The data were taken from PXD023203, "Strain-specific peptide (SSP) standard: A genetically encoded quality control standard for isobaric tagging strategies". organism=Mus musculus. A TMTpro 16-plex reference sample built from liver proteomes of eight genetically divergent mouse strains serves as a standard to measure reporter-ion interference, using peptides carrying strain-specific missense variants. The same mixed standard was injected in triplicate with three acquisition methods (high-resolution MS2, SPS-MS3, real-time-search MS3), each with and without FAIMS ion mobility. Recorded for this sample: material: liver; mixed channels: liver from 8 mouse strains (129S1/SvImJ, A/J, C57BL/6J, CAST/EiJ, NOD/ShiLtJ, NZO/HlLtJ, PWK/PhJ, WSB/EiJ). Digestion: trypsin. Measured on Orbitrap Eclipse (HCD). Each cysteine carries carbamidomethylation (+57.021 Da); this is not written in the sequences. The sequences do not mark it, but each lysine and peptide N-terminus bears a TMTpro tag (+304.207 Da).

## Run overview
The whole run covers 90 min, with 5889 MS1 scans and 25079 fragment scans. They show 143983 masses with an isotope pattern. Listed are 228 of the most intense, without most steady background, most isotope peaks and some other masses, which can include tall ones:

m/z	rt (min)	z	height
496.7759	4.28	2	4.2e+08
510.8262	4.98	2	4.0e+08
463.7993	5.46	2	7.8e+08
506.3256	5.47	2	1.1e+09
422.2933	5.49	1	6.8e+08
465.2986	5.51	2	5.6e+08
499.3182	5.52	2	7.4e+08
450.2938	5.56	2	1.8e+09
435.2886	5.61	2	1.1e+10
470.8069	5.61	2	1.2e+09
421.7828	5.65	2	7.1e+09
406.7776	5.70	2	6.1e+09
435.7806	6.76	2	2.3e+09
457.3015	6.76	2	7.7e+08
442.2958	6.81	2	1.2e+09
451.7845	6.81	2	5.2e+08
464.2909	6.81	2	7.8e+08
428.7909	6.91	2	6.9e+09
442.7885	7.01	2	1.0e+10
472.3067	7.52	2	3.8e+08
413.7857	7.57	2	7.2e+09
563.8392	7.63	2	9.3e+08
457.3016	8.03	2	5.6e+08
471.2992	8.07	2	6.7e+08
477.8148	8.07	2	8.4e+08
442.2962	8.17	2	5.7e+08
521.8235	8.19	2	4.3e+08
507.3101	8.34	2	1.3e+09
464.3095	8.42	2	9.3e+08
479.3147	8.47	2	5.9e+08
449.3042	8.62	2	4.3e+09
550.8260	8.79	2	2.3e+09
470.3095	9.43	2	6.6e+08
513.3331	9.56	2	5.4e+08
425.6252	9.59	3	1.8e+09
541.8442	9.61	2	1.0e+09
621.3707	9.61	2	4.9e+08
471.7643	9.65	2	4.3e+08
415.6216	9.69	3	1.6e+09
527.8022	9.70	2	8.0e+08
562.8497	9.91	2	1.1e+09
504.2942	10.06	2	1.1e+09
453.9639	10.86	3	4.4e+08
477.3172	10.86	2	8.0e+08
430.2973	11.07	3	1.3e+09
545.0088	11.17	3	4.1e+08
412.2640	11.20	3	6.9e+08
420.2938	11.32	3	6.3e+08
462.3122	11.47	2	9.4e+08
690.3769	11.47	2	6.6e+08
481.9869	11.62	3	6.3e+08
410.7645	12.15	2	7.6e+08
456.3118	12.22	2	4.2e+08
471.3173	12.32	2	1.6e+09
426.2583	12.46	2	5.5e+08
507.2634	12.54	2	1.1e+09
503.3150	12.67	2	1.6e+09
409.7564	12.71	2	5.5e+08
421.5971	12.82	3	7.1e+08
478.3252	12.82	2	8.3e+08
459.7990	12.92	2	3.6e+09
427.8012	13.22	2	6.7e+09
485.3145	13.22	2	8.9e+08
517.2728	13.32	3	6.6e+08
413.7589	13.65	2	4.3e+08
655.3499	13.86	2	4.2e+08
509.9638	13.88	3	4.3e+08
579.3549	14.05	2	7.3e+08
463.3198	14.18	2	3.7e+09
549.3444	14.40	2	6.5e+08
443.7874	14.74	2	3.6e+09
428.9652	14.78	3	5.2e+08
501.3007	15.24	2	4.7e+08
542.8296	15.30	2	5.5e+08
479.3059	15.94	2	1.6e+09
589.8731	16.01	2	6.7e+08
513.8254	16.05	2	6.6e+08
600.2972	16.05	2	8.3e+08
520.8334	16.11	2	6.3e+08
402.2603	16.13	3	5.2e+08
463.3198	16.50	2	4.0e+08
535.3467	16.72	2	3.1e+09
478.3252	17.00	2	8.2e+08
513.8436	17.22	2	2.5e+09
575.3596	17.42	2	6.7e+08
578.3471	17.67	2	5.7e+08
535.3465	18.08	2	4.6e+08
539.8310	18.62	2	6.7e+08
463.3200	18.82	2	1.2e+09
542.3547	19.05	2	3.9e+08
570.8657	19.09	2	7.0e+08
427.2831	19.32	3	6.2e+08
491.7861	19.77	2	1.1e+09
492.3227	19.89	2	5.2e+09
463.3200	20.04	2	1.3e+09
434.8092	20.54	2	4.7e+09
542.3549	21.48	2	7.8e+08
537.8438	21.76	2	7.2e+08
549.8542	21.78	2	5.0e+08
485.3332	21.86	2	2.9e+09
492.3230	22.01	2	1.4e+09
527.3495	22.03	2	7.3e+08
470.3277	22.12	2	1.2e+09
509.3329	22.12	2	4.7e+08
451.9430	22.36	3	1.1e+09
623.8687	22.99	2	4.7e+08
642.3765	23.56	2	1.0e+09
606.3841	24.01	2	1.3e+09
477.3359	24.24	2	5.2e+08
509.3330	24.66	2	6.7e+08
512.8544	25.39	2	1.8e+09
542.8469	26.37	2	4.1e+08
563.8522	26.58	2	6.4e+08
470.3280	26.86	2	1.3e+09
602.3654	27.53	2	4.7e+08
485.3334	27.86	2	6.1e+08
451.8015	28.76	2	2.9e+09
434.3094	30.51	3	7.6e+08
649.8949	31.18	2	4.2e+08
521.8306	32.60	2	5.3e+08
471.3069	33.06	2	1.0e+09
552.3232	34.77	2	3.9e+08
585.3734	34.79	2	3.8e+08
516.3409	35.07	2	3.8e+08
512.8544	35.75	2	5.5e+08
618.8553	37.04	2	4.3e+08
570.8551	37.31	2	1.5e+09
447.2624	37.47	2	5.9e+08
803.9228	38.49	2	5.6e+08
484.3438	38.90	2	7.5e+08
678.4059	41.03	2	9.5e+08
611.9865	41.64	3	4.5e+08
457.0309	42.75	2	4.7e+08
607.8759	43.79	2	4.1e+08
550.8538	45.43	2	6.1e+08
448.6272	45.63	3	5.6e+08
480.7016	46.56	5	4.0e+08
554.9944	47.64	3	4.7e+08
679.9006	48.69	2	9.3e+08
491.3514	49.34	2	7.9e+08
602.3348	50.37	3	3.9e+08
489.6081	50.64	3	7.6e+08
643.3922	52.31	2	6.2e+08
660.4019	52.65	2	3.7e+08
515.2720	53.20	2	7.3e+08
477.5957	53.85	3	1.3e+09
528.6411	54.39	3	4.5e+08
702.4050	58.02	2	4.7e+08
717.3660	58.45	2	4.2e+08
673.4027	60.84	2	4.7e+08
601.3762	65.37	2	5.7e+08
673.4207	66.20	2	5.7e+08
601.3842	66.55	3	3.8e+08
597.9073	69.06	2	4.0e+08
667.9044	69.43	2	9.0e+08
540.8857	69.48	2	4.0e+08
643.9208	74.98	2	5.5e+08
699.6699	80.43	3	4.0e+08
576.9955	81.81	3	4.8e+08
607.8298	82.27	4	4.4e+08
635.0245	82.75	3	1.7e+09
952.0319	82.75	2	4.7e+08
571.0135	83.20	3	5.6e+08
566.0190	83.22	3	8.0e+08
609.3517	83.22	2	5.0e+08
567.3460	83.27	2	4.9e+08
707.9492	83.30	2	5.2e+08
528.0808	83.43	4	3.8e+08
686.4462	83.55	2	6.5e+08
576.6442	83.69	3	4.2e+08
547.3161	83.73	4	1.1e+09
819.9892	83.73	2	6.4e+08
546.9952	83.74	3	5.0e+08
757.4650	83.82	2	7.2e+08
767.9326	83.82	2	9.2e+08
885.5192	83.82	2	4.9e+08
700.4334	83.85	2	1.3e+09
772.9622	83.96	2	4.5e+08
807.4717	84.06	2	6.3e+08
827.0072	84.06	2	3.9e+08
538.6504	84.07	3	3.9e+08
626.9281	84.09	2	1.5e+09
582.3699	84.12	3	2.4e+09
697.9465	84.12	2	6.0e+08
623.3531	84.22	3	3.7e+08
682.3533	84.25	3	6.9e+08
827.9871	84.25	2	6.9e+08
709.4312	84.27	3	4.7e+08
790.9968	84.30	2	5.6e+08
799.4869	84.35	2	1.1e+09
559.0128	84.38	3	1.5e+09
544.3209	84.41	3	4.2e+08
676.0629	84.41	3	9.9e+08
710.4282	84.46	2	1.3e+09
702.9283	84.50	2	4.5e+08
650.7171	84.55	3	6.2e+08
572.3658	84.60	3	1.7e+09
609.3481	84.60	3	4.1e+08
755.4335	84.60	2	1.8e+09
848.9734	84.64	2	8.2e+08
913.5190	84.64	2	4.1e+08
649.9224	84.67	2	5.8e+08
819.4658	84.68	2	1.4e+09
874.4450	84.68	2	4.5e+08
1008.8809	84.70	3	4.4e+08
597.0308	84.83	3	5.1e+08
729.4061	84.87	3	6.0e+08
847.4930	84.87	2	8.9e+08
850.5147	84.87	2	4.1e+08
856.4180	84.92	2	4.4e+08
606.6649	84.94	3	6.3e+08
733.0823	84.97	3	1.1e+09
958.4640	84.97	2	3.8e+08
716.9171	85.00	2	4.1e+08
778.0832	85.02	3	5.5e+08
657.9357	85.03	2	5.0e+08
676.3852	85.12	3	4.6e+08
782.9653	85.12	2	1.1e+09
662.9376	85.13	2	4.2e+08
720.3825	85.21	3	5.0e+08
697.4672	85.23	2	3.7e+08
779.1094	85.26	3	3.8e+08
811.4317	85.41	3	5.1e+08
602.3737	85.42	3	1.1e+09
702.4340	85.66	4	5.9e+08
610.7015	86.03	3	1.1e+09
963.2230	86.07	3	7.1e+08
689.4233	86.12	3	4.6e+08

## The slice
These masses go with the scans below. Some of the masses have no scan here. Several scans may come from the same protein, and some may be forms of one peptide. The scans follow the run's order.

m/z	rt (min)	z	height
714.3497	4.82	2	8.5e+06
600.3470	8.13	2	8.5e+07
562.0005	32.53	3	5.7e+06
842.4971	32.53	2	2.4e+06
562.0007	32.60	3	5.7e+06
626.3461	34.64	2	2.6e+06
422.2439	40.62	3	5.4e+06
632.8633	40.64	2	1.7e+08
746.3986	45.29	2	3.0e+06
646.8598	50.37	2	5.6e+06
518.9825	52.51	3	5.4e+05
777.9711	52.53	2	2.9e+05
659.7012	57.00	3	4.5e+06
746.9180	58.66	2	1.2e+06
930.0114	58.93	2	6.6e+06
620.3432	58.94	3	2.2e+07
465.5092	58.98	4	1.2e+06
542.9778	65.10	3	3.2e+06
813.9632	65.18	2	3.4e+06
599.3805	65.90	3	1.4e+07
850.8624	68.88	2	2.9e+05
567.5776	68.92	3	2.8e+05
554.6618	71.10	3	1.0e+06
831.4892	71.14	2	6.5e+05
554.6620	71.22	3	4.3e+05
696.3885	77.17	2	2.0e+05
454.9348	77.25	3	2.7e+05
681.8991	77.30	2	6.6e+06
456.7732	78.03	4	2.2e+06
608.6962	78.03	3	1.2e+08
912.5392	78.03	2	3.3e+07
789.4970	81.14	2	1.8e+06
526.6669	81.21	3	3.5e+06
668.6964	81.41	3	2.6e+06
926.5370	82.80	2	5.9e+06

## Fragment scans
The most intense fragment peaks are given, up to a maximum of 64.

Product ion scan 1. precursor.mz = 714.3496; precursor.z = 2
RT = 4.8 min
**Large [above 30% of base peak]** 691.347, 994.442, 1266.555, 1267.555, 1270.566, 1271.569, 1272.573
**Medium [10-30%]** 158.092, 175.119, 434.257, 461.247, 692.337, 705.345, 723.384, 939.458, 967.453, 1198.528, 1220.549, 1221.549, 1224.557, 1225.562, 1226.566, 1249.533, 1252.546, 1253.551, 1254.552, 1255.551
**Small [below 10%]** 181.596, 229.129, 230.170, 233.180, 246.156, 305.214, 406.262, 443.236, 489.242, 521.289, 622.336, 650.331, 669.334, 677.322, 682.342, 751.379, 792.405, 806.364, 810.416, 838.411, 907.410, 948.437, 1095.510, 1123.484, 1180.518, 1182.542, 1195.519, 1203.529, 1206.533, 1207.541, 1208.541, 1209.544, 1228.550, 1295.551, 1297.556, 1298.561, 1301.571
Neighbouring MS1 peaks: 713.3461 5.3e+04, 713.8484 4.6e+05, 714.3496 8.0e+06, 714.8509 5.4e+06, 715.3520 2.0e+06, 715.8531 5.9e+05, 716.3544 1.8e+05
ID: ESTT[Formyl]SEQSAR (50%); or ESTTS[Formyl]EQSAR (25%); or EST[Formyl]TSEQSAR (5%)
The doubt is over which residue is modified.
Peaks accounted for (best match): y1-NH3 = 158.092; y1 = 175.119; y2-NH3 = 229.129; y2 = 246.156; whole tag = 305.214; a1 = 406.262; b1 = 434.257; y4-H2O = 443.236; y4 = 461.247; b2 = 521.289; b3 = 622.336; y6 = 677.322; parent-H2O²⁺ = 705.345; a4 = 723.384; b4 = 751.379; y7 = 806.364; a5 = 810.416; b5 = 838.411; y8 = 907.410; a6 = 939.458; b6 = 967.453; y9 = 994.442; b7 = 1095.510; b8 = 1182.542

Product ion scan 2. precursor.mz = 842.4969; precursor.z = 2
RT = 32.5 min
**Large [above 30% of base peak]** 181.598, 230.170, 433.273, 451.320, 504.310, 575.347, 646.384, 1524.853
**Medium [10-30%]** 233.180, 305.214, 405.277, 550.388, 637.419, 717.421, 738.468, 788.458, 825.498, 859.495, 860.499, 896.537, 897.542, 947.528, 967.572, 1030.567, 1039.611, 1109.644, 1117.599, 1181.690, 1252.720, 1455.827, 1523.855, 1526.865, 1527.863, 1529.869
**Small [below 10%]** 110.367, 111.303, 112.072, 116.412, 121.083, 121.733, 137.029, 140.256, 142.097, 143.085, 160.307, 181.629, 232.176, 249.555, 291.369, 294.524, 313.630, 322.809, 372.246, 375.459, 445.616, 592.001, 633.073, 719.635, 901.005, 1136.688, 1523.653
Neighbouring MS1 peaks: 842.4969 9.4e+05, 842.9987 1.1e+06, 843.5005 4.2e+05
ID: QAAAAAASTSVK (99%)
Peaks accounted for: whole tag = 305.214; a1 = 405.277; b1 = 433.273; y1 = 451.320; b2 = 504.310; y2 = 550.388; b3 = 575.347; y3 = 637.419; b4 = 646.384; b5 = 717.421; y4 = 738.468; b6 = 788.458; y5 = 825.498; b7 = 859.495; y6 = 896.537; y7 = 967.572; y9 = 1109.644

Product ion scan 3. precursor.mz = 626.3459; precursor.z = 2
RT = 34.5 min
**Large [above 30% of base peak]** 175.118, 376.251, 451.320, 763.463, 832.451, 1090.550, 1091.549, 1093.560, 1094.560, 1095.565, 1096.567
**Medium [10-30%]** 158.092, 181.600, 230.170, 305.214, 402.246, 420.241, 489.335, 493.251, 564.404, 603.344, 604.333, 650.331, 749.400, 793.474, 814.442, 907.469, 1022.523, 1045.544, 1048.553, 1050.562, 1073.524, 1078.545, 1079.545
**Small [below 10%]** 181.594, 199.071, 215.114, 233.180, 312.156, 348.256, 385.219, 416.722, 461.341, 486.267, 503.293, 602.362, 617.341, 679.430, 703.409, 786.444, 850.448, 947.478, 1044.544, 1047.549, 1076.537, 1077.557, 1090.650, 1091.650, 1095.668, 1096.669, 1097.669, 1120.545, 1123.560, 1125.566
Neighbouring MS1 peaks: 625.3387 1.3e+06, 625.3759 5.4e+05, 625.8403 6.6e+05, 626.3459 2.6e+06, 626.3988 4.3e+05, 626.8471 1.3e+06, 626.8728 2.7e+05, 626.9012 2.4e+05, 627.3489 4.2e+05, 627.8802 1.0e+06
ID: DT[Formyl]TVTGLGR (75%); or DTT[Formyl]VTGLGR (10%)
The doubt is over which residue is modified.
Peaks accounted for (best match): y1-NH3 = 158.092; y1 = 175.118; y2-NH3 = 215.114; whole tag = 305.214; y4-NH3 = 385.219; y4 = 402.246; b1 = 420.241; y5-NH3 = 486.267; y5 = 503.293; y6 = 602.362; parent-H2O²⁺ = 617.341; b3 = 650.331; y7 = 703.409; b4 = 749.400; y8-H2O = 814.442; y8 = 832.451; b5 = 850.448; b6 = 907.469

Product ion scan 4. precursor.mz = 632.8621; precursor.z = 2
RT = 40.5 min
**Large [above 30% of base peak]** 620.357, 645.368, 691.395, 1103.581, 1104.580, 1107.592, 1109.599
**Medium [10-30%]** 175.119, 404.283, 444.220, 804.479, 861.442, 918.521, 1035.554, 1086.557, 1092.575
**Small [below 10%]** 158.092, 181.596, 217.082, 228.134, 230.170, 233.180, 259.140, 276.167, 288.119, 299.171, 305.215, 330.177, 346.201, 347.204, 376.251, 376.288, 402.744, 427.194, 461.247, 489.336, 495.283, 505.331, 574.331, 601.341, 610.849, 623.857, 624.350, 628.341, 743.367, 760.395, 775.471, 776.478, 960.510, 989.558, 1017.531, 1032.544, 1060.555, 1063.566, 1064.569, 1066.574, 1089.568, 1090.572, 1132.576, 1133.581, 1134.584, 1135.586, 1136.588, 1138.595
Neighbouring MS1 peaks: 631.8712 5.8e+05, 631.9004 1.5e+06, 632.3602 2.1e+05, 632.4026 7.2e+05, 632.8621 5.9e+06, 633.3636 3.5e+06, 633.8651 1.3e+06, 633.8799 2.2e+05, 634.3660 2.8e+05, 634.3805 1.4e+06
ID: VTDALNATR (99%)
Peaks accounted for: y1-NH3 = 158.092; y1 = 175.119; internal TD = 217.082; internal LN = 228.134; y2-NH3 = 259.140; y2 = 276.167; internal TDA = 288.119; internal ALN = 299.171; whole tag = 305.215; y3-NH3 = 330.177; y3 = 347.204; a1 = 376.288; b1 = 404.283; y4-NH3 = 444.220; y4 = 461.247; b2 = 505.331; y5 = 574.331; b3 = 620.357; parent-H2O²⁺ = 623.857; parent-NH3²⁺ = 624.350; y6-NH3 = 628.341; y6 = 645.368; b4 = 691.395; y7-NH3 = 743.367; y7 = 760.395; a5 = 776.478; b5 = 804.479; y8 = 861.442; b6 = 918.521; b7 = 989.558

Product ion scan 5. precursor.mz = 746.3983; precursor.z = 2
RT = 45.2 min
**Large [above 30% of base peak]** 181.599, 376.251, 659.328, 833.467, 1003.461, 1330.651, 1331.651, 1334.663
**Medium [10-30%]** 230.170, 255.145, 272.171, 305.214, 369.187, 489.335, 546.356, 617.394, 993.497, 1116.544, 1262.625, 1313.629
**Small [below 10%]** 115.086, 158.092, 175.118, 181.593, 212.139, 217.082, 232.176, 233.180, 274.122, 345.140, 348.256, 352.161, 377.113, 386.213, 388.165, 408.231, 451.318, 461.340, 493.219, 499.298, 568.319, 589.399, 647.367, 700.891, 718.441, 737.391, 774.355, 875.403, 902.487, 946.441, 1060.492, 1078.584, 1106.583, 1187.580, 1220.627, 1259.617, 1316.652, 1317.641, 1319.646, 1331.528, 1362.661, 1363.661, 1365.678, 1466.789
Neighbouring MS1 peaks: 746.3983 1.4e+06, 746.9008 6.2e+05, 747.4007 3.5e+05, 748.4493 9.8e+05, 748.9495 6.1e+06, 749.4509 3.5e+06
ID: ALGATDCLNPR (99%)
Peaks accounted for: y1-NH3 = 158.092; y1 = 175.118; internal TD = 217.082; y2-NH3 = 255.145; y2 = 272.171; internal CL = 274.122; whole tag = 305.214; internal GATD = 345.140; a1 = 348.256; y3-NH3 = 369.187; b1 = 376.251; internal TDC = 377.113; y3 = 386.213; internal CLN = 388.165; a2 = 461.340; b2 = 489.335; y4 = 499.298; b3 = 546.356; a4 = 589.399; b4 = 617.394; y5 = 659.328; b5 = 718.441; parent-H2O²⁺ = 737.391; y6 = 774.355; b6 = 833.467; y7 = 875.403; y8 = 946.441; b7 = 993.497; y9 = 1003.461; a8 = 1078.584; b8 = 1106.583; y10 = 1116.544; b9 = 1220.627

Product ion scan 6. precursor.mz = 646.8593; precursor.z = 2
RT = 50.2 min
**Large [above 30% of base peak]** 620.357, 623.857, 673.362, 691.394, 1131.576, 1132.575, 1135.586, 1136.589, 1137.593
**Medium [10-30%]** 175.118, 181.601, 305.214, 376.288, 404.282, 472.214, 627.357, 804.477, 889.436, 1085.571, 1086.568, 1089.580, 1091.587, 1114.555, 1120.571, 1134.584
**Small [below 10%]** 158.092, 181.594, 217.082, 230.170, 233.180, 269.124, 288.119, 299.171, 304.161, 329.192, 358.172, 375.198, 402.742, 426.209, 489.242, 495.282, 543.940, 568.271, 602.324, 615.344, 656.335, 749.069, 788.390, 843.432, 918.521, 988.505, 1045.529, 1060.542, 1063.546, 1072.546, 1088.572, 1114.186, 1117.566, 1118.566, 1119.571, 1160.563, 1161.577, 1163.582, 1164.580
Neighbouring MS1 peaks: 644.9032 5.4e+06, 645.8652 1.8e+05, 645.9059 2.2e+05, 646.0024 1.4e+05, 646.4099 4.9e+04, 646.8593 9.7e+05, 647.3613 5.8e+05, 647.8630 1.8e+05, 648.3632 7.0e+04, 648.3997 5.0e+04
Relative to scan 4, this peptide measures about 27.99 Da heavier. The peaks in common include that scan's b1, b3, b4, b5, b6 and y1. Shifted by that mass: that scan's y2 to 304.161, y3 to 375.198, y4 to 489.242, y5 to 602.324, y6 to 673.362.
ID: VTDALNAT[Formyl]R (90%)
Peaks accounted for: y1-NH3 = 158.092; y1 = 175.118; internal TDA = 288.119; internal ALN = 299.171; y2 = 304.161; whole tag = 305.214; y3-NH3 = 358.172; y3 = 375.198; a1 = 376.288; b1 = 404.282; y4-NH3 = 472.214; y4 = 489.242; y5 = 602.324; b3 = 620.357; y6-NH3 = 656.335; y6 = 673.362; b4 = 691.394; y7 = 788.390; b5 = 804.477; y8 = 889.436; b6 = 918.521

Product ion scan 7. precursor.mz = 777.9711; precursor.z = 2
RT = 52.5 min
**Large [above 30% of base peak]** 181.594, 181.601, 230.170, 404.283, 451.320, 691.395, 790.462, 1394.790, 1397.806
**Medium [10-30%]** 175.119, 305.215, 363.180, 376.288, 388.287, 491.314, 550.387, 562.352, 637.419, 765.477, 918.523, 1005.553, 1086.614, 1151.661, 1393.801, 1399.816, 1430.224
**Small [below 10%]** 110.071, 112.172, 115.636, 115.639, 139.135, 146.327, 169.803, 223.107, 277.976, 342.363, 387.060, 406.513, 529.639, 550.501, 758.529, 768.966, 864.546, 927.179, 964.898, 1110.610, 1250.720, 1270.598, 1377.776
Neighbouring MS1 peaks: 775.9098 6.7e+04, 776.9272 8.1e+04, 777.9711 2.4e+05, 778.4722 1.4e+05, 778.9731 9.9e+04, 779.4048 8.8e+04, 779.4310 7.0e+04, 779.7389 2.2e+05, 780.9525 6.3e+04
ID: VSAEVQSVK (99%)
Peaks accounted for: whole tag = 305.215; a1 = 376.288; b1 = 404.283; y1 = 451.320; b2 = 491.314; y2 = 550.387; b3 = 562.352; y3 = 637.419; b4 = 691.395; y4 = 765.477; parent-H2O²⁺ = 768.966; b5 = 790.462; y5 = 864.546; b6 = 918.523; b7 = 1005.553; b8-H2O = 1086.614; y8 = 1151.661

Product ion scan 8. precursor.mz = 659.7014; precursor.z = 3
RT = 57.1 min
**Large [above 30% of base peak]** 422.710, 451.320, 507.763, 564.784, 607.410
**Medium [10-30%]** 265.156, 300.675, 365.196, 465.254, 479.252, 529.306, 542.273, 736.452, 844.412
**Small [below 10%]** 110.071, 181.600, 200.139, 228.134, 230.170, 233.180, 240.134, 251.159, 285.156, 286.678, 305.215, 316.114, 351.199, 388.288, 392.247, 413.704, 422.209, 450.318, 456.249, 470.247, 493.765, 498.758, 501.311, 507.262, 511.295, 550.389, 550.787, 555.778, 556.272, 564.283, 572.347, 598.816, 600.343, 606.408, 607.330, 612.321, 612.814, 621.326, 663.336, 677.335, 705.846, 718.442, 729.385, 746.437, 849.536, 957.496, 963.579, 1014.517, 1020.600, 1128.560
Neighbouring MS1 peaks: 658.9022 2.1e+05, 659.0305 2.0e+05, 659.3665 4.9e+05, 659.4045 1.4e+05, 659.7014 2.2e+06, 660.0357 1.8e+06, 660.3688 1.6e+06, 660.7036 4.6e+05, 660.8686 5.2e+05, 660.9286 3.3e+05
ID: SHAEDLGNLEGVK (99%)
Peaks accounted for: imm. H = 110.071; internal NL-CO = 200.139; internal NL = 228.134; b2²⁺ = 265.156; internal LGN = 285.156; b3²⁺ = 300.675; whole tag = 305.215; internal AED = 316.114; b4²⁺ = 365.196; b1 = 392.247; b5-H2O²⁺ = 413.704; b5²⁺ = 422.710; y1 = 451.320; b6-H2O²⁺ = 470.247; b6²⁺ = 479.252; b7-H2O²⁺ = 498.758; a2 = 501.311; b7²⁺ = 507.763; b2-H2O = 511.295; b2 = 529.306; y2 = 550.389; b8-H2O²⁺ = 555.778; b8-NH3²⁺ = 556.272; b8²⁺ = 564.784; a3 = 572.347; b3 = 600.343; y3 = 607.410; b9-H2O²⁺ = 612.321; b9-NH3²⁺ = 612.814; b9²⁺ = 621.326; b10-NH3²⁺ = 677.335; b11-NH3²⁺ = 705.846; y4-H2O = 718.442; b4 = 729.385; y4 = 736.452; b5 = 844.412; y5 = 849.536; b6 = 957.496; y6 = 963.579; b7 = 1014.517; y7 = 1020.600; b8 = 1128.560

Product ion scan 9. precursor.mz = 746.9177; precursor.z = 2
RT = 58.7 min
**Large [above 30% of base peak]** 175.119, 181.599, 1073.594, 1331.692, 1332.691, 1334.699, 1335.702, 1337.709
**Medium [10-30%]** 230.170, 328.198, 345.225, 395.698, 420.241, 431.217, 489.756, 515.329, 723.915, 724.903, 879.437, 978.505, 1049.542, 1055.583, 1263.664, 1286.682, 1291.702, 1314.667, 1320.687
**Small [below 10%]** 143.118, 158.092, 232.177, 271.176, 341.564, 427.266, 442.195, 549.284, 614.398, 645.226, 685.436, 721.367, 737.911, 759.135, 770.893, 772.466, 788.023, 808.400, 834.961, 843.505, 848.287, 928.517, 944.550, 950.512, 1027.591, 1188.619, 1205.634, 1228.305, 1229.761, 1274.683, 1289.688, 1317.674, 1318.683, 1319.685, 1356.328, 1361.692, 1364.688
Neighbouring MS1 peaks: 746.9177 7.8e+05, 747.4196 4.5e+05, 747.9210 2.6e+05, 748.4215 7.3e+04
ID: DT[Formyl]TASAVAVGLR (90%)
Peaks accounted for: y1-NH3 = 158.092; y1 = 175.119; y2-NH3 = 271.176; y3-NH3 = 328.198; y3 = 345.225; b1 = 420.241; y4-NH3 = 427.266; y5 = 515.329; b2 = 549.284; y6 = 614.398; y7 = 685.436; b4 = 721.367; parent-H2O²⁺ = 737.911; y8 = 772.466; b5 = 808.400; y9 = 843.505; b6 = 879.437; y10 = 944.550; a7 = 950.512; b7 = 978.505; b8 = 1049.542; y11-H2O = 1055.583; y11 = 1073.594; b10 = 1205.634

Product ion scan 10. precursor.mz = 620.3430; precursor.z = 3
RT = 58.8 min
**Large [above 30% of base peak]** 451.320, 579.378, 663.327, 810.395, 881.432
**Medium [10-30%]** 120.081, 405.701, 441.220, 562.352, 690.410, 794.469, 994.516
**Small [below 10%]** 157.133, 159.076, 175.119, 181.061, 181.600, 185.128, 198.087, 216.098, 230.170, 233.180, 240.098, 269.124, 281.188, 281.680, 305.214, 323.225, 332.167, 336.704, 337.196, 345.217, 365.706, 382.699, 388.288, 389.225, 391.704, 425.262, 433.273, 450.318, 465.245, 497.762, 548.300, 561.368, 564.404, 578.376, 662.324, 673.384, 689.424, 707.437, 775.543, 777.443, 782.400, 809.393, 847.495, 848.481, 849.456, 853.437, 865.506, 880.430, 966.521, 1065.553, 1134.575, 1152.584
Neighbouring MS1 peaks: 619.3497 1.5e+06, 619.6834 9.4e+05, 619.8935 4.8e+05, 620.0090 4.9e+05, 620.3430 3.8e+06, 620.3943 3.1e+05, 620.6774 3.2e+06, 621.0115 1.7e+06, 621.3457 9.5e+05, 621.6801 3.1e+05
ID: QDDFALASQQK (99%)
Peaks accounted for: imm. F = 120.081; internal AL-CO = 157.133; internal AS = 159.076; internal AL = 185.128; internal SQ-H2O = 198.087; internal SQ = 216.098; y2-NH3²⁺ = 281.680; whole tag = 305.214; y4-NH3²⁺ = 389.225; b1 = 433.273; y1 = 451.320; b2 = 548.300; y2-H2O = 561.368; y2-NH3 = 562.352; y2 = 579.378; b3 = 663.327; y3-H2O = 689.424; y3-NH3 = 690.410; y3 = 707.437; y4-NH3 = 777.443; a4 = 782.400; y4 = 794.469; b4 = 810.395; y5-H2O = 847.495; y5-NH3 = 848.481; a5 = 853.437; y5 = 865.506; b5 = 881.432; a6 = 966.521; b6 = 994.516; b7 = 1065.553; b8-H2O = 1134.575; b8 = 1152.584

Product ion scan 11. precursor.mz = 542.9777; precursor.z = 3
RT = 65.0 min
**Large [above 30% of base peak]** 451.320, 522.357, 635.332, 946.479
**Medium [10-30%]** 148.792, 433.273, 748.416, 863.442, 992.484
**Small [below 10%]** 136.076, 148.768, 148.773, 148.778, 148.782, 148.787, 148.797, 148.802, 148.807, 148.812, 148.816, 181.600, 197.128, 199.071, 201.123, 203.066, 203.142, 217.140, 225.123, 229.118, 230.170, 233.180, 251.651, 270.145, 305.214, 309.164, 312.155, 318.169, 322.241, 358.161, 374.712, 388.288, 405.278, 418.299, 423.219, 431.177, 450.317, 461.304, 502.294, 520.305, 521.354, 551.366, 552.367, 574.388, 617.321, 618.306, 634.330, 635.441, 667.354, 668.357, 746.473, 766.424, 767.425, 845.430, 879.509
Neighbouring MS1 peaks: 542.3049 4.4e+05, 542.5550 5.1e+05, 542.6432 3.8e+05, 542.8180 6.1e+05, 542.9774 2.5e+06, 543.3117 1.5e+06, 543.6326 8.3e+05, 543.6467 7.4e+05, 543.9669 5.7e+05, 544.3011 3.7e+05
ID: QVSEDELAK (95%); or QSVEDELAK (5%)
Two adjacent residues could be the other way round.
Peaks accounted for (best match): whole tag = 305.214; internal DEL = 358.161; a1 = 405.278; internal VSED = 431.177; b1 = 433.273; y1 = 451.320; y2 = 522.357; y3 = 635.441; y4-H2O = 746.473; b4 = 748.416; b5-H2O = 845.430; b5 = 863.442; y5 = 879.509; b6 = 992.484

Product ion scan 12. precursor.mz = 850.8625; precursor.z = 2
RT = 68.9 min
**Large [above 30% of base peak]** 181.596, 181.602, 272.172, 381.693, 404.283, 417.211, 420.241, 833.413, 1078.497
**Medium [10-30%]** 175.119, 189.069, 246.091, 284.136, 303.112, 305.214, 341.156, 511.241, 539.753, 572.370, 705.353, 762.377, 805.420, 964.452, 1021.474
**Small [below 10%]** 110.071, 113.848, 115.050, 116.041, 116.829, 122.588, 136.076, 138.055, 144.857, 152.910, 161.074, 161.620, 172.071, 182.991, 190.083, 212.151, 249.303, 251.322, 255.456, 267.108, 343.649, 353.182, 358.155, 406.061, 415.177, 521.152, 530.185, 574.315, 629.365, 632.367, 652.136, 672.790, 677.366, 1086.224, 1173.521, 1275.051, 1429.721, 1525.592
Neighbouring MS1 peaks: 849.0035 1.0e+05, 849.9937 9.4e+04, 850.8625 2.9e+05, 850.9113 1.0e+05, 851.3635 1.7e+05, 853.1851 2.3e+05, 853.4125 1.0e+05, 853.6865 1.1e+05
ID: DPGMGAMGGMGGGMGGG (99%)
Peaks accounted for: y2-H2O = 115.050; y3-H2O = 172.071; y3 = 190.083; internal GMG = 246.091; y4-H2O = 303.112; whole tag = 305.214; b1 = 420.241; b3 = 574.315; a4 = 677.366; b4 = 705.353; b5 = 762.377; a6 = 805.420; b6 = 833.413; b7 = 964.452; b8 = 1021.474; b9 = 1078.497

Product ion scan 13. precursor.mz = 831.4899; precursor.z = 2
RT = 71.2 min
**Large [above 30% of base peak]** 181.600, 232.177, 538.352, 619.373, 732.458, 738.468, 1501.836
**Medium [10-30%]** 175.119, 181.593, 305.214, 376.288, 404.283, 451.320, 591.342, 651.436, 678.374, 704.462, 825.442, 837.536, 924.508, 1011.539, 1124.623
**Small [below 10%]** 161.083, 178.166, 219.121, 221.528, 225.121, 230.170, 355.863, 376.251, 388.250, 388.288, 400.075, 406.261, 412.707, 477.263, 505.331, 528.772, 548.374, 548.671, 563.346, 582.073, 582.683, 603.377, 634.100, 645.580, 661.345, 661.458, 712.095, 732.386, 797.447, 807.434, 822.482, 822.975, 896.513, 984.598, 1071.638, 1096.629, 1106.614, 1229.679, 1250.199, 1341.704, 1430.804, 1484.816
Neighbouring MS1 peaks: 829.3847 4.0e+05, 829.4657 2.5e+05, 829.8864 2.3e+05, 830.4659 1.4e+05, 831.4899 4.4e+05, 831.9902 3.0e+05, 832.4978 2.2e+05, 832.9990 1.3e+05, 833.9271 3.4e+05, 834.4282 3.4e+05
ID: AFSQSSVLSK (85%); or AFSQSVSLSK (15%)
Two adjacent residues could be the other way round.
Peaks accounted for (best match): whole tag = 305.214; b1 = 376.251; y1 = 451.320; y2 = 538.352; y3 = 651.436; a5 = 797.447; b5-H2O = 807.434; parent-H2O²⁺ = 822.482; parent-NH3²⁺ = 822.975; b5 = 825.442; y5 = 837.536; b7 = 1011.539; a8 = 1096.629; b8-H2O = 1106.614; b8 = 1124.623

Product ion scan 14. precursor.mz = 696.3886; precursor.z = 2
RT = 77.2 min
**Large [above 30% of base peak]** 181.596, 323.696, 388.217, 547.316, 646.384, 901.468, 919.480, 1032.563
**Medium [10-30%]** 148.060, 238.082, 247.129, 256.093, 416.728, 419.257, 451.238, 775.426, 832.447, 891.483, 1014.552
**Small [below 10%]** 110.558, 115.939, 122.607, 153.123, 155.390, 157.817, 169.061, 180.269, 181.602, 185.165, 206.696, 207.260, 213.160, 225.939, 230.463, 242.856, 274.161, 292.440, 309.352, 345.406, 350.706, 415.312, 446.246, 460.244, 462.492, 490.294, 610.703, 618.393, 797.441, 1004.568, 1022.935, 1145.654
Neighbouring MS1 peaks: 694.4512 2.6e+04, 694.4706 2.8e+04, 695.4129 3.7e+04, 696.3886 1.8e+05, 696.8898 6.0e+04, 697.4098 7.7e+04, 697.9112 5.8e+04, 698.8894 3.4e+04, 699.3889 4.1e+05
ID: NAGVEGSLIVE (99%)
Peaks accounted for: y1 = 148.060; internal IV-CO = 185.165; internal IV = 213.160; y2 = 247.129; b1 = 419.257; b2 = 490.294; b3 = 547.316; a4 = 618.393; b4 = 646.384; b5 = 775.426; b6 = 832.447; a7 = 891.483; b7-H2O = 901.468; b7 = 919.480; a8 = 1004.568; b8-H2O = 1014.552; b8 = 1032.563; b9 = 1145.654

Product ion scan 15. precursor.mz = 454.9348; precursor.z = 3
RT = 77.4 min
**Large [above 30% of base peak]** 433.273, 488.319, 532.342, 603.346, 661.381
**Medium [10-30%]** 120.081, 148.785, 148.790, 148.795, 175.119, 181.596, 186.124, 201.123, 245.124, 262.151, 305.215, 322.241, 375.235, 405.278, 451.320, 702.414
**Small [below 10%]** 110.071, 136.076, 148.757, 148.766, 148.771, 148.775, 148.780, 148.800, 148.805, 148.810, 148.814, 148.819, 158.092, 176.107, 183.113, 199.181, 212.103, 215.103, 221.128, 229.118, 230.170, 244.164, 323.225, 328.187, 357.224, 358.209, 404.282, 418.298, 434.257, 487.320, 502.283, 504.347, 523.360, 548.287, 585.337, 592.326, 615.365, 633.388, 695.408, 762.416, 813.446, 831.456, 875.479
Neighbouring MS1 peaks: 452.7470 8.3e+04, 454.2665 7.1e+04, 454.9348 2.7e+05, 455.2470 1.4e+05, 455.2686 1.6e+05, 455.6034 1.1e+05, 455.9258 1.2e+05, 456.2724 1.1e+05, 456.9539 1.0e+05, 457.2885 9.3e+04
ID: QVEVDLLSR (99%)
Peaks accounted for: y1-NH3 = 158.092; y1 = 175.119; internal LS-H2O = 183.113; internal LS = 201.123; internal VD = 215.103; internal VE = 229.118; y2-NH3 = 245.124; y2 = 262.151; whole tag = 305.215; internal VEV = 328.187; y3-H2O = 357.224; y3-NH3 = 358.209; y3 = 375.235; a1 = 405.278; b1 = 433.273; y4 = 488.319; a2 = 504.347; b2 = 532.342; y5-H2O = 585.337; y5 = 603.346; a3 = 633.388; b3 = 661.381; y6 = 702.414; y7-H2O = 813.446; y7 = 831.456; b5 = 875.479

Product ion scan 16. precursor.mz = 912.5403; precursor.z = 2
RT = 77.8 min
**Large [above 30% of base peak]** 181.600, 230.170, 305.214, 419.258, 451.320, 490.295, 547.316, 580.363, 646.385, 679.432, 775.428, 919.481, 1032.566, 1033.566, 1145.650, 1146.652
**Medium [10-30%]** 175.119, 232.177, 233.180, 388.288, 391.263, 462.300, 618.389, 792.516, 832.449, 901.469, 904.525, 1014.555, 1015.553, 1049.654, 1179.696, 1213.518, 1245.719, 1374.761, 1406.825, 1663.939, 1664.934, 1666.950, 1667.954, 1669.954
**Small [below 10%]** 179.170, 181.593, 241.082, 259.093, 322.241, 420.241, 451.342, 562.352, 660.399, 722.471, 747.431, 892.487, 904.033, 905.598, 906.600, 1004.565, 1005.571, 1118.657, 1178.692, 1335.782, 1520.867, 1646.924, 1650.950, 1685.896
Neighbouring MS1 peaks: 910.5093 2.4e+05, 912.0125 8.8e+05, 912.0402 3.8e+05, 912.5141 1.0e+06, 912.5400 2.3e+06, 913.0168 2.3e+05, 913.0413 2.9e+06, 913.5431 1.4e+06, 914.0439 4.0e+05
Compared with scan 14, the neutral mass is about 432.30 Da heavier. Shared peaks include scan 14's b2, b3, b4, b5, b6, b7, b8 and b9. Shifted by that mass: scan 14's y1 to 580.363 (y2 here), y2 to 679.432 (y3 here).
ID: NAGVEGSLIVEK (99%)
Peaks accounted for: whole tag = 305.214; a1 = 391.263; b1 = 419.258; y1 = 451.320; a2 = 462.300; b2 = 490.295; b3 = 547.316; y2-H2O = 562.352; y2 = 580.363; a4 = 618.389; b4 = 646.385; y3 = 679.432; a5 = 747.431; b5 = 775.428; y4 = 792.516; b6 = 832.449; b7-H2O = 901.469; parent-NH3²⁺ = 904.033; parent-NH3²⁺ isotope = 904.525; y5 = 905.598; y5 isotope = 906.600; b7 = 919.481; a8 = 1004.565; b8-H2O = 1014.555; b8 = 1032.566; b8 isotope = 1033.566; y7 = 1049.654; b9 = 1145.650; b9 isotope = 1146.652; y8 = 1178.692; y8 isotope = 1179.696

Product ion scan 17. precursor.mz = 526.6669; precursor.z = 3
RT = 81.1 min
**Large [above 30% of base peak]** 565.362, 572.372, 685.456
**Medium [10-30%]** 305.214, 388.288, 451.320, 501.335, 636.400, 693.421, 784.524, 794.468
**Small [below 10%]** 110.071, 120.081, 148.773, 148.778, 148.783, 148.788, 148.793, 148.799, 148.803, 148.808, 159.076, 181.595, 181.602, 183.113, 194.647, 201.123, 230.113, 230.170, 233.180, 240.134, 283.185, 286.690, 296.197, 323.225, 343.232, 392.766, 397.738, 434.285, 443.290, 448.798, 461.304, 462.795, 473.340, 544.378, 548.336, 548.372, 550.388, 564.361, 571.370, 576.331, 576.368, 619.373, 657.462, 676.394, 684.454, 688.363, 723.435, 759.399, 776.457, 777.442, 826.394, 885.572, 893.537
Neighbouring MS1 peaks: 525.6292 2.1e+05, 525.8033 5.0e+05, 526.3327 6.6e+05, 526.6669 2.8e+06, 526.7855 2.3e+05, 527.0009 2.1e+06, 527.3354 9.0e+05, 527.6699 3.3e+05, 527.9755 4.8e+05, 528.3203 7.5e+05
ID: PVALVTGANK (99%)
Peaks accounted for: internal TG = 159.076; internal VT-H2O = 183.113; internal VT = 201.123; internal TGA = 230.113; y2²⁺ = 283.185; whole tag = 305.214; y5²⁺ = 397.738; y1 = 451.320; a2 = 473.340; b2 = 501.335; a3 = 544.378; y2-NH3 = 548.336; y2 = 565.362; b3 = 572.372; y3-NH3 = 619.373; y3 = 636.400; a4 = 657.462; y4-NH3 = 676.394; b4 = 685.456; y4 = 693.421; y5-H2O = 776.457; y5-NH3 = 777.442; b5 = 784.524; y5 = 794.468; b6 = 885.572; y6 = 893.537

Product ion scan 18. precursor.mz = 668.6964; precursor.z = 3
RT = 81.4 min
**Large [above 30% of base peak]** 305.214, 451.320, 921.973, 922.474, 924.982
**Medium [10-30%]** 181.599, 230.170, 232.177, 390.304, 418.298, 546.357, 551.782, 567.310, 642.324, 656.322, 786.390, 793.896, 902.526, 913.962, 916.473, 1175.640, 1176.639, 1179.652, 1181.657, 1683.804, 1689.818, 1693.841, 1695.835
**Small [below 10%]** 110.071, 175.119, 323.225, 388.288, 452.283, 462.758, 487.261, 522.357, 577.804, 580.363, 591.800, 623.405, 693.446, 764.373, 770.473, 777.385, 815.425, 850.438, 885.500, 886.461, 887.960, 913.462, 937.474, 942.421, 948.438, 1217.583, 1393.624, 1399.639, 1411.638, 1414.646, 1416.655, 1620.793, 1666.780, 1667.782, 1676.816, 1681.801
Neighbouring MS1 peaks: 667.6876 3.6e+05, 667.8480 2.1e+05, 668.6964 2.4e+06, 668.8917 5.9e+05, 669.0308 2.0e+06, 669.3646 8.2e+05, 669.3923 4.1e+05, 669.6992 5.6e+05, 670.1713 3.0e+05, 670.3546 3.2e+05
ID: IQLQDEEELEK and a sodium ion in place of a proton (+21.982 Da), position not fixed by the fragments (90%)
Peaks accounted for: whole tag = 305.214; a1 = 390.304; b1 = 418.298; y1 = 451.320; y5²⁺ = 487.261; b2 = 546.357; y6²⁺ = 551.782; y2 = 580.363; y3 = 693.446; b4-NH3 = 770.473; y10²⁺ = 793.896; b5-NH3 = 885.500; b5 = 902.526; y7 = 1217.583

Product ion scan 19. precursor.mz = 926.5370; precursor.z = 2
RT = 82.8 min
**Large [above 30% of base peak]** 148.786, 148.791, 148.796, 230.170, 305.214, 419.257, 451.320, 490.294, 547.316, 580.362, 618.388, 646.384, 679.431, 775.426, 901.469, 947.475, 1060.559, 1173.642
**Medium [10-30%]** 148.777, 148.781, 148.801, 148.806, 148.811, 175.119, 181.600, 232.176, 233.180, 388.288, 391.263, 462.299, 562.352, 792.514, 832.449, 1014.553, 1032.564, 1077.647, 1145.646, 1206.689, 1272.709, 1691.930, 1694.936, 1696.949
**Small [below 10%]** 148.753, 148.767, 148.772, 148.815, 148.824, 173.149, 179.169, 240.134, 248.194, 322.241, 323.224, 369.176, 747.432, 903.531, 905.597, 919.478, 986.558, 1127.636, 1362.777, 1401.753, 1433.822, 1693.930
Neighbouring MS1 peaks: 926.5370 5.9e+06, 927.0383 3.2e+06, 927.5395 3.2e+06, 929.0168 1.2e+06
Against scan 16, the neutral mass is about 27.99 Da heavier. Shared peaks include that scan's b4, b5, b6, y1, y2, y3, y4 and y5. Shifted by that mass: that scan's b7 to 947.475, b8 to 1060.559, b9 to 1173.642, y7 to 1077.647, y8 to 1206.689.
ID: NAGVEGS[Formyl]LIVEK (90%)
Peaks accounted for: whole tag = 305.214; a1 = 391.263; b1 = 419.257; y1 = 451.320; a2 = 462.299; b2 = 490.294; b3 = 547.316; y2-H2O = 562.352; y2 = 580.362; a4 = 618.388; b4 = 646.384; y3 = 679.431; a5 = 747.432; b5 = 775.426; y4 = 792.514; b6 = 832.449; y5 = 905.597; a7 = 919.478; b7 = 947.475; a8 = 1032.564; b8 = 1060.559; y7 = 1077.647; a9 = 1145.646; b9 = 1173.642; y8 = 1206.689; b10 = 1272.709; y10 = 1362.777; b11 = 1401.753; y11 = 1433.822

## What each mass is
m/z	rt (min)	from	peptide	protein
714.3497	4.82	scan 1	ESTT[Formyl]SEQSAR (uncertain)	Atp5f1c, if the peptide is right
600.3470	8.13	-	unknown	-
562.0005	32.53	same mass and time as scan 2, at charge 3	QAAAAAASTSVK	Ndufa6
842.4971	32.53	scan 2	QAAAAAASTSVK	Ndufa6
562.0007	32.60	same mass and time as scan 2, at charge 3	QAAAAAASTSVK	Ndufa6
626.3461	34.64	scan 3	DT[Formyl]TVTGLGR (site uncertain)	Hadha
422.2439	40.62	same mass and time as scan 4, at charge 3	VTDALNATR	Hspd1
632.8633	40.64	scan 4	VTDALNATR	Hspd1
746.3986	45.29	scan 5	ALGATDCLNPR	Adh4
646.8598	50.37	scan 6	VTDALNAT[Formyl]R	Hspd1
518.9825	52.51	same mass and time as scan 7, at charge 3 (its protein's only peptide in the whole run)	VSAEVQSVK	Msr1 (rests on one peptide)
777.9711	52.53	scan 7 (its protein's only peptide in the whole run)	VSAEVQSVK	Msr1 (rests on one peptide)
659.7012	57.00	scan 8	SHAEDLGNLEGVK	Slc4a1
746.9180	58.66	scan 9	DT[Formyl]TASAVAVGLR	Hadha
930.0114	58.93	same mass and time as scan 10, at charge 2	QDDFALASQQK	Acaa1a
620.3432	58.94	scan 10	QDDFALASQQK	Acaa1a
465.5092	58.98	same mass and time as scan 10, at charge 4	QDDFALASQQK	Acaa1a
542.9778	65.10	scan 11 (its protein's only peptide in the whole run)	QVSEDELAK	4930503L19Rik (G8CZ47) (rests on one peptide)
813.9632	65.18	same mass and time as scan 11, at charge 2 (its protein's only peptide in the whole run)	QVSEDELAK	4930503L19Rik (G8CZ47) (rests on one peptide)
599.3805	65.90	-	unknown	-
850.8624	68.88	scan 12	DPGMGAMGGMGGGMGGG	Hspd1
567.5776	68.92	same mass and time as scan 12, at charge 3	DPGMGAMGGMGGGMGGG	Hspd1
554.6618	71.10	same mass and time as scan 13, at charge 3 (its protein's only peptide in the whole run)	AFSQSSVLSK	Znf250 (rests on one peptide)
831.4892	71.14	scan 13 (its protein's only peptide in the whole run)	AFSQSSVLSK	Znf250 (rests on one peptide)
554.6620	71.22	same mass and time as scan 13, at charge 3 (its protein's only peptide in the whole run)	AFSQSSVLSK	Znf250 (rests on one peptide)
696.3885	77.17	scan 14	NAGVEGSLIVE	Hspd1
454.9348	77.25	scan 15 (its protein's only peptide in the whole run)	QVEVDLLSR	Cers2 (rests on one peptide)
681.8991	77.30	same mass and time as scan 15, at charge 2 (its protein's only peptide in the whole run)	QVEVDLLSR	Cers2 (rests on one peptide)
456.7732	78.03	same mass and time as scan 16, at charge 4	NAGVEGSLIVEK	Hspd1
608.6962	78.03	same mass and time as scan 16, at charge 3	NAGVEGSLIVEK	Hspd1
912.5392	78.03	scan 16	NAGVEGSLIVEK	Hspd1
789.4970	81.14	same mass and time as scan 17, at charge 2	PVALVTGANK	Cbr1
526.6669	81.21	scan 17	PVALVTGANK	Cbr1
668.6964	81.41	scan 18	IQLQDEEELEK plus a sodium ion in place of a proton (+21.982 Da), site not determined	Cyp4a12a
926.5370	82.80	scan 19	NAGVEGS[Formyl]LIVEK	Hspd1

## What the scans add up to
- Scans 3 and 9: 2 peptides of Trifunctional enzyme subunit alpha, mitochondrial (Hadha, Q8BMS1). These scans cover residues 391-399 and 520-531 of its 763 residues.
- Scans 4, 6, 12, 14, 16 and 19: 4 peptides of 60 kDa heat shock protein, mitochondrial (Hspd1, P63038). These scans cover residues 421-429, 482-493 and 555-571 of its 573 residues.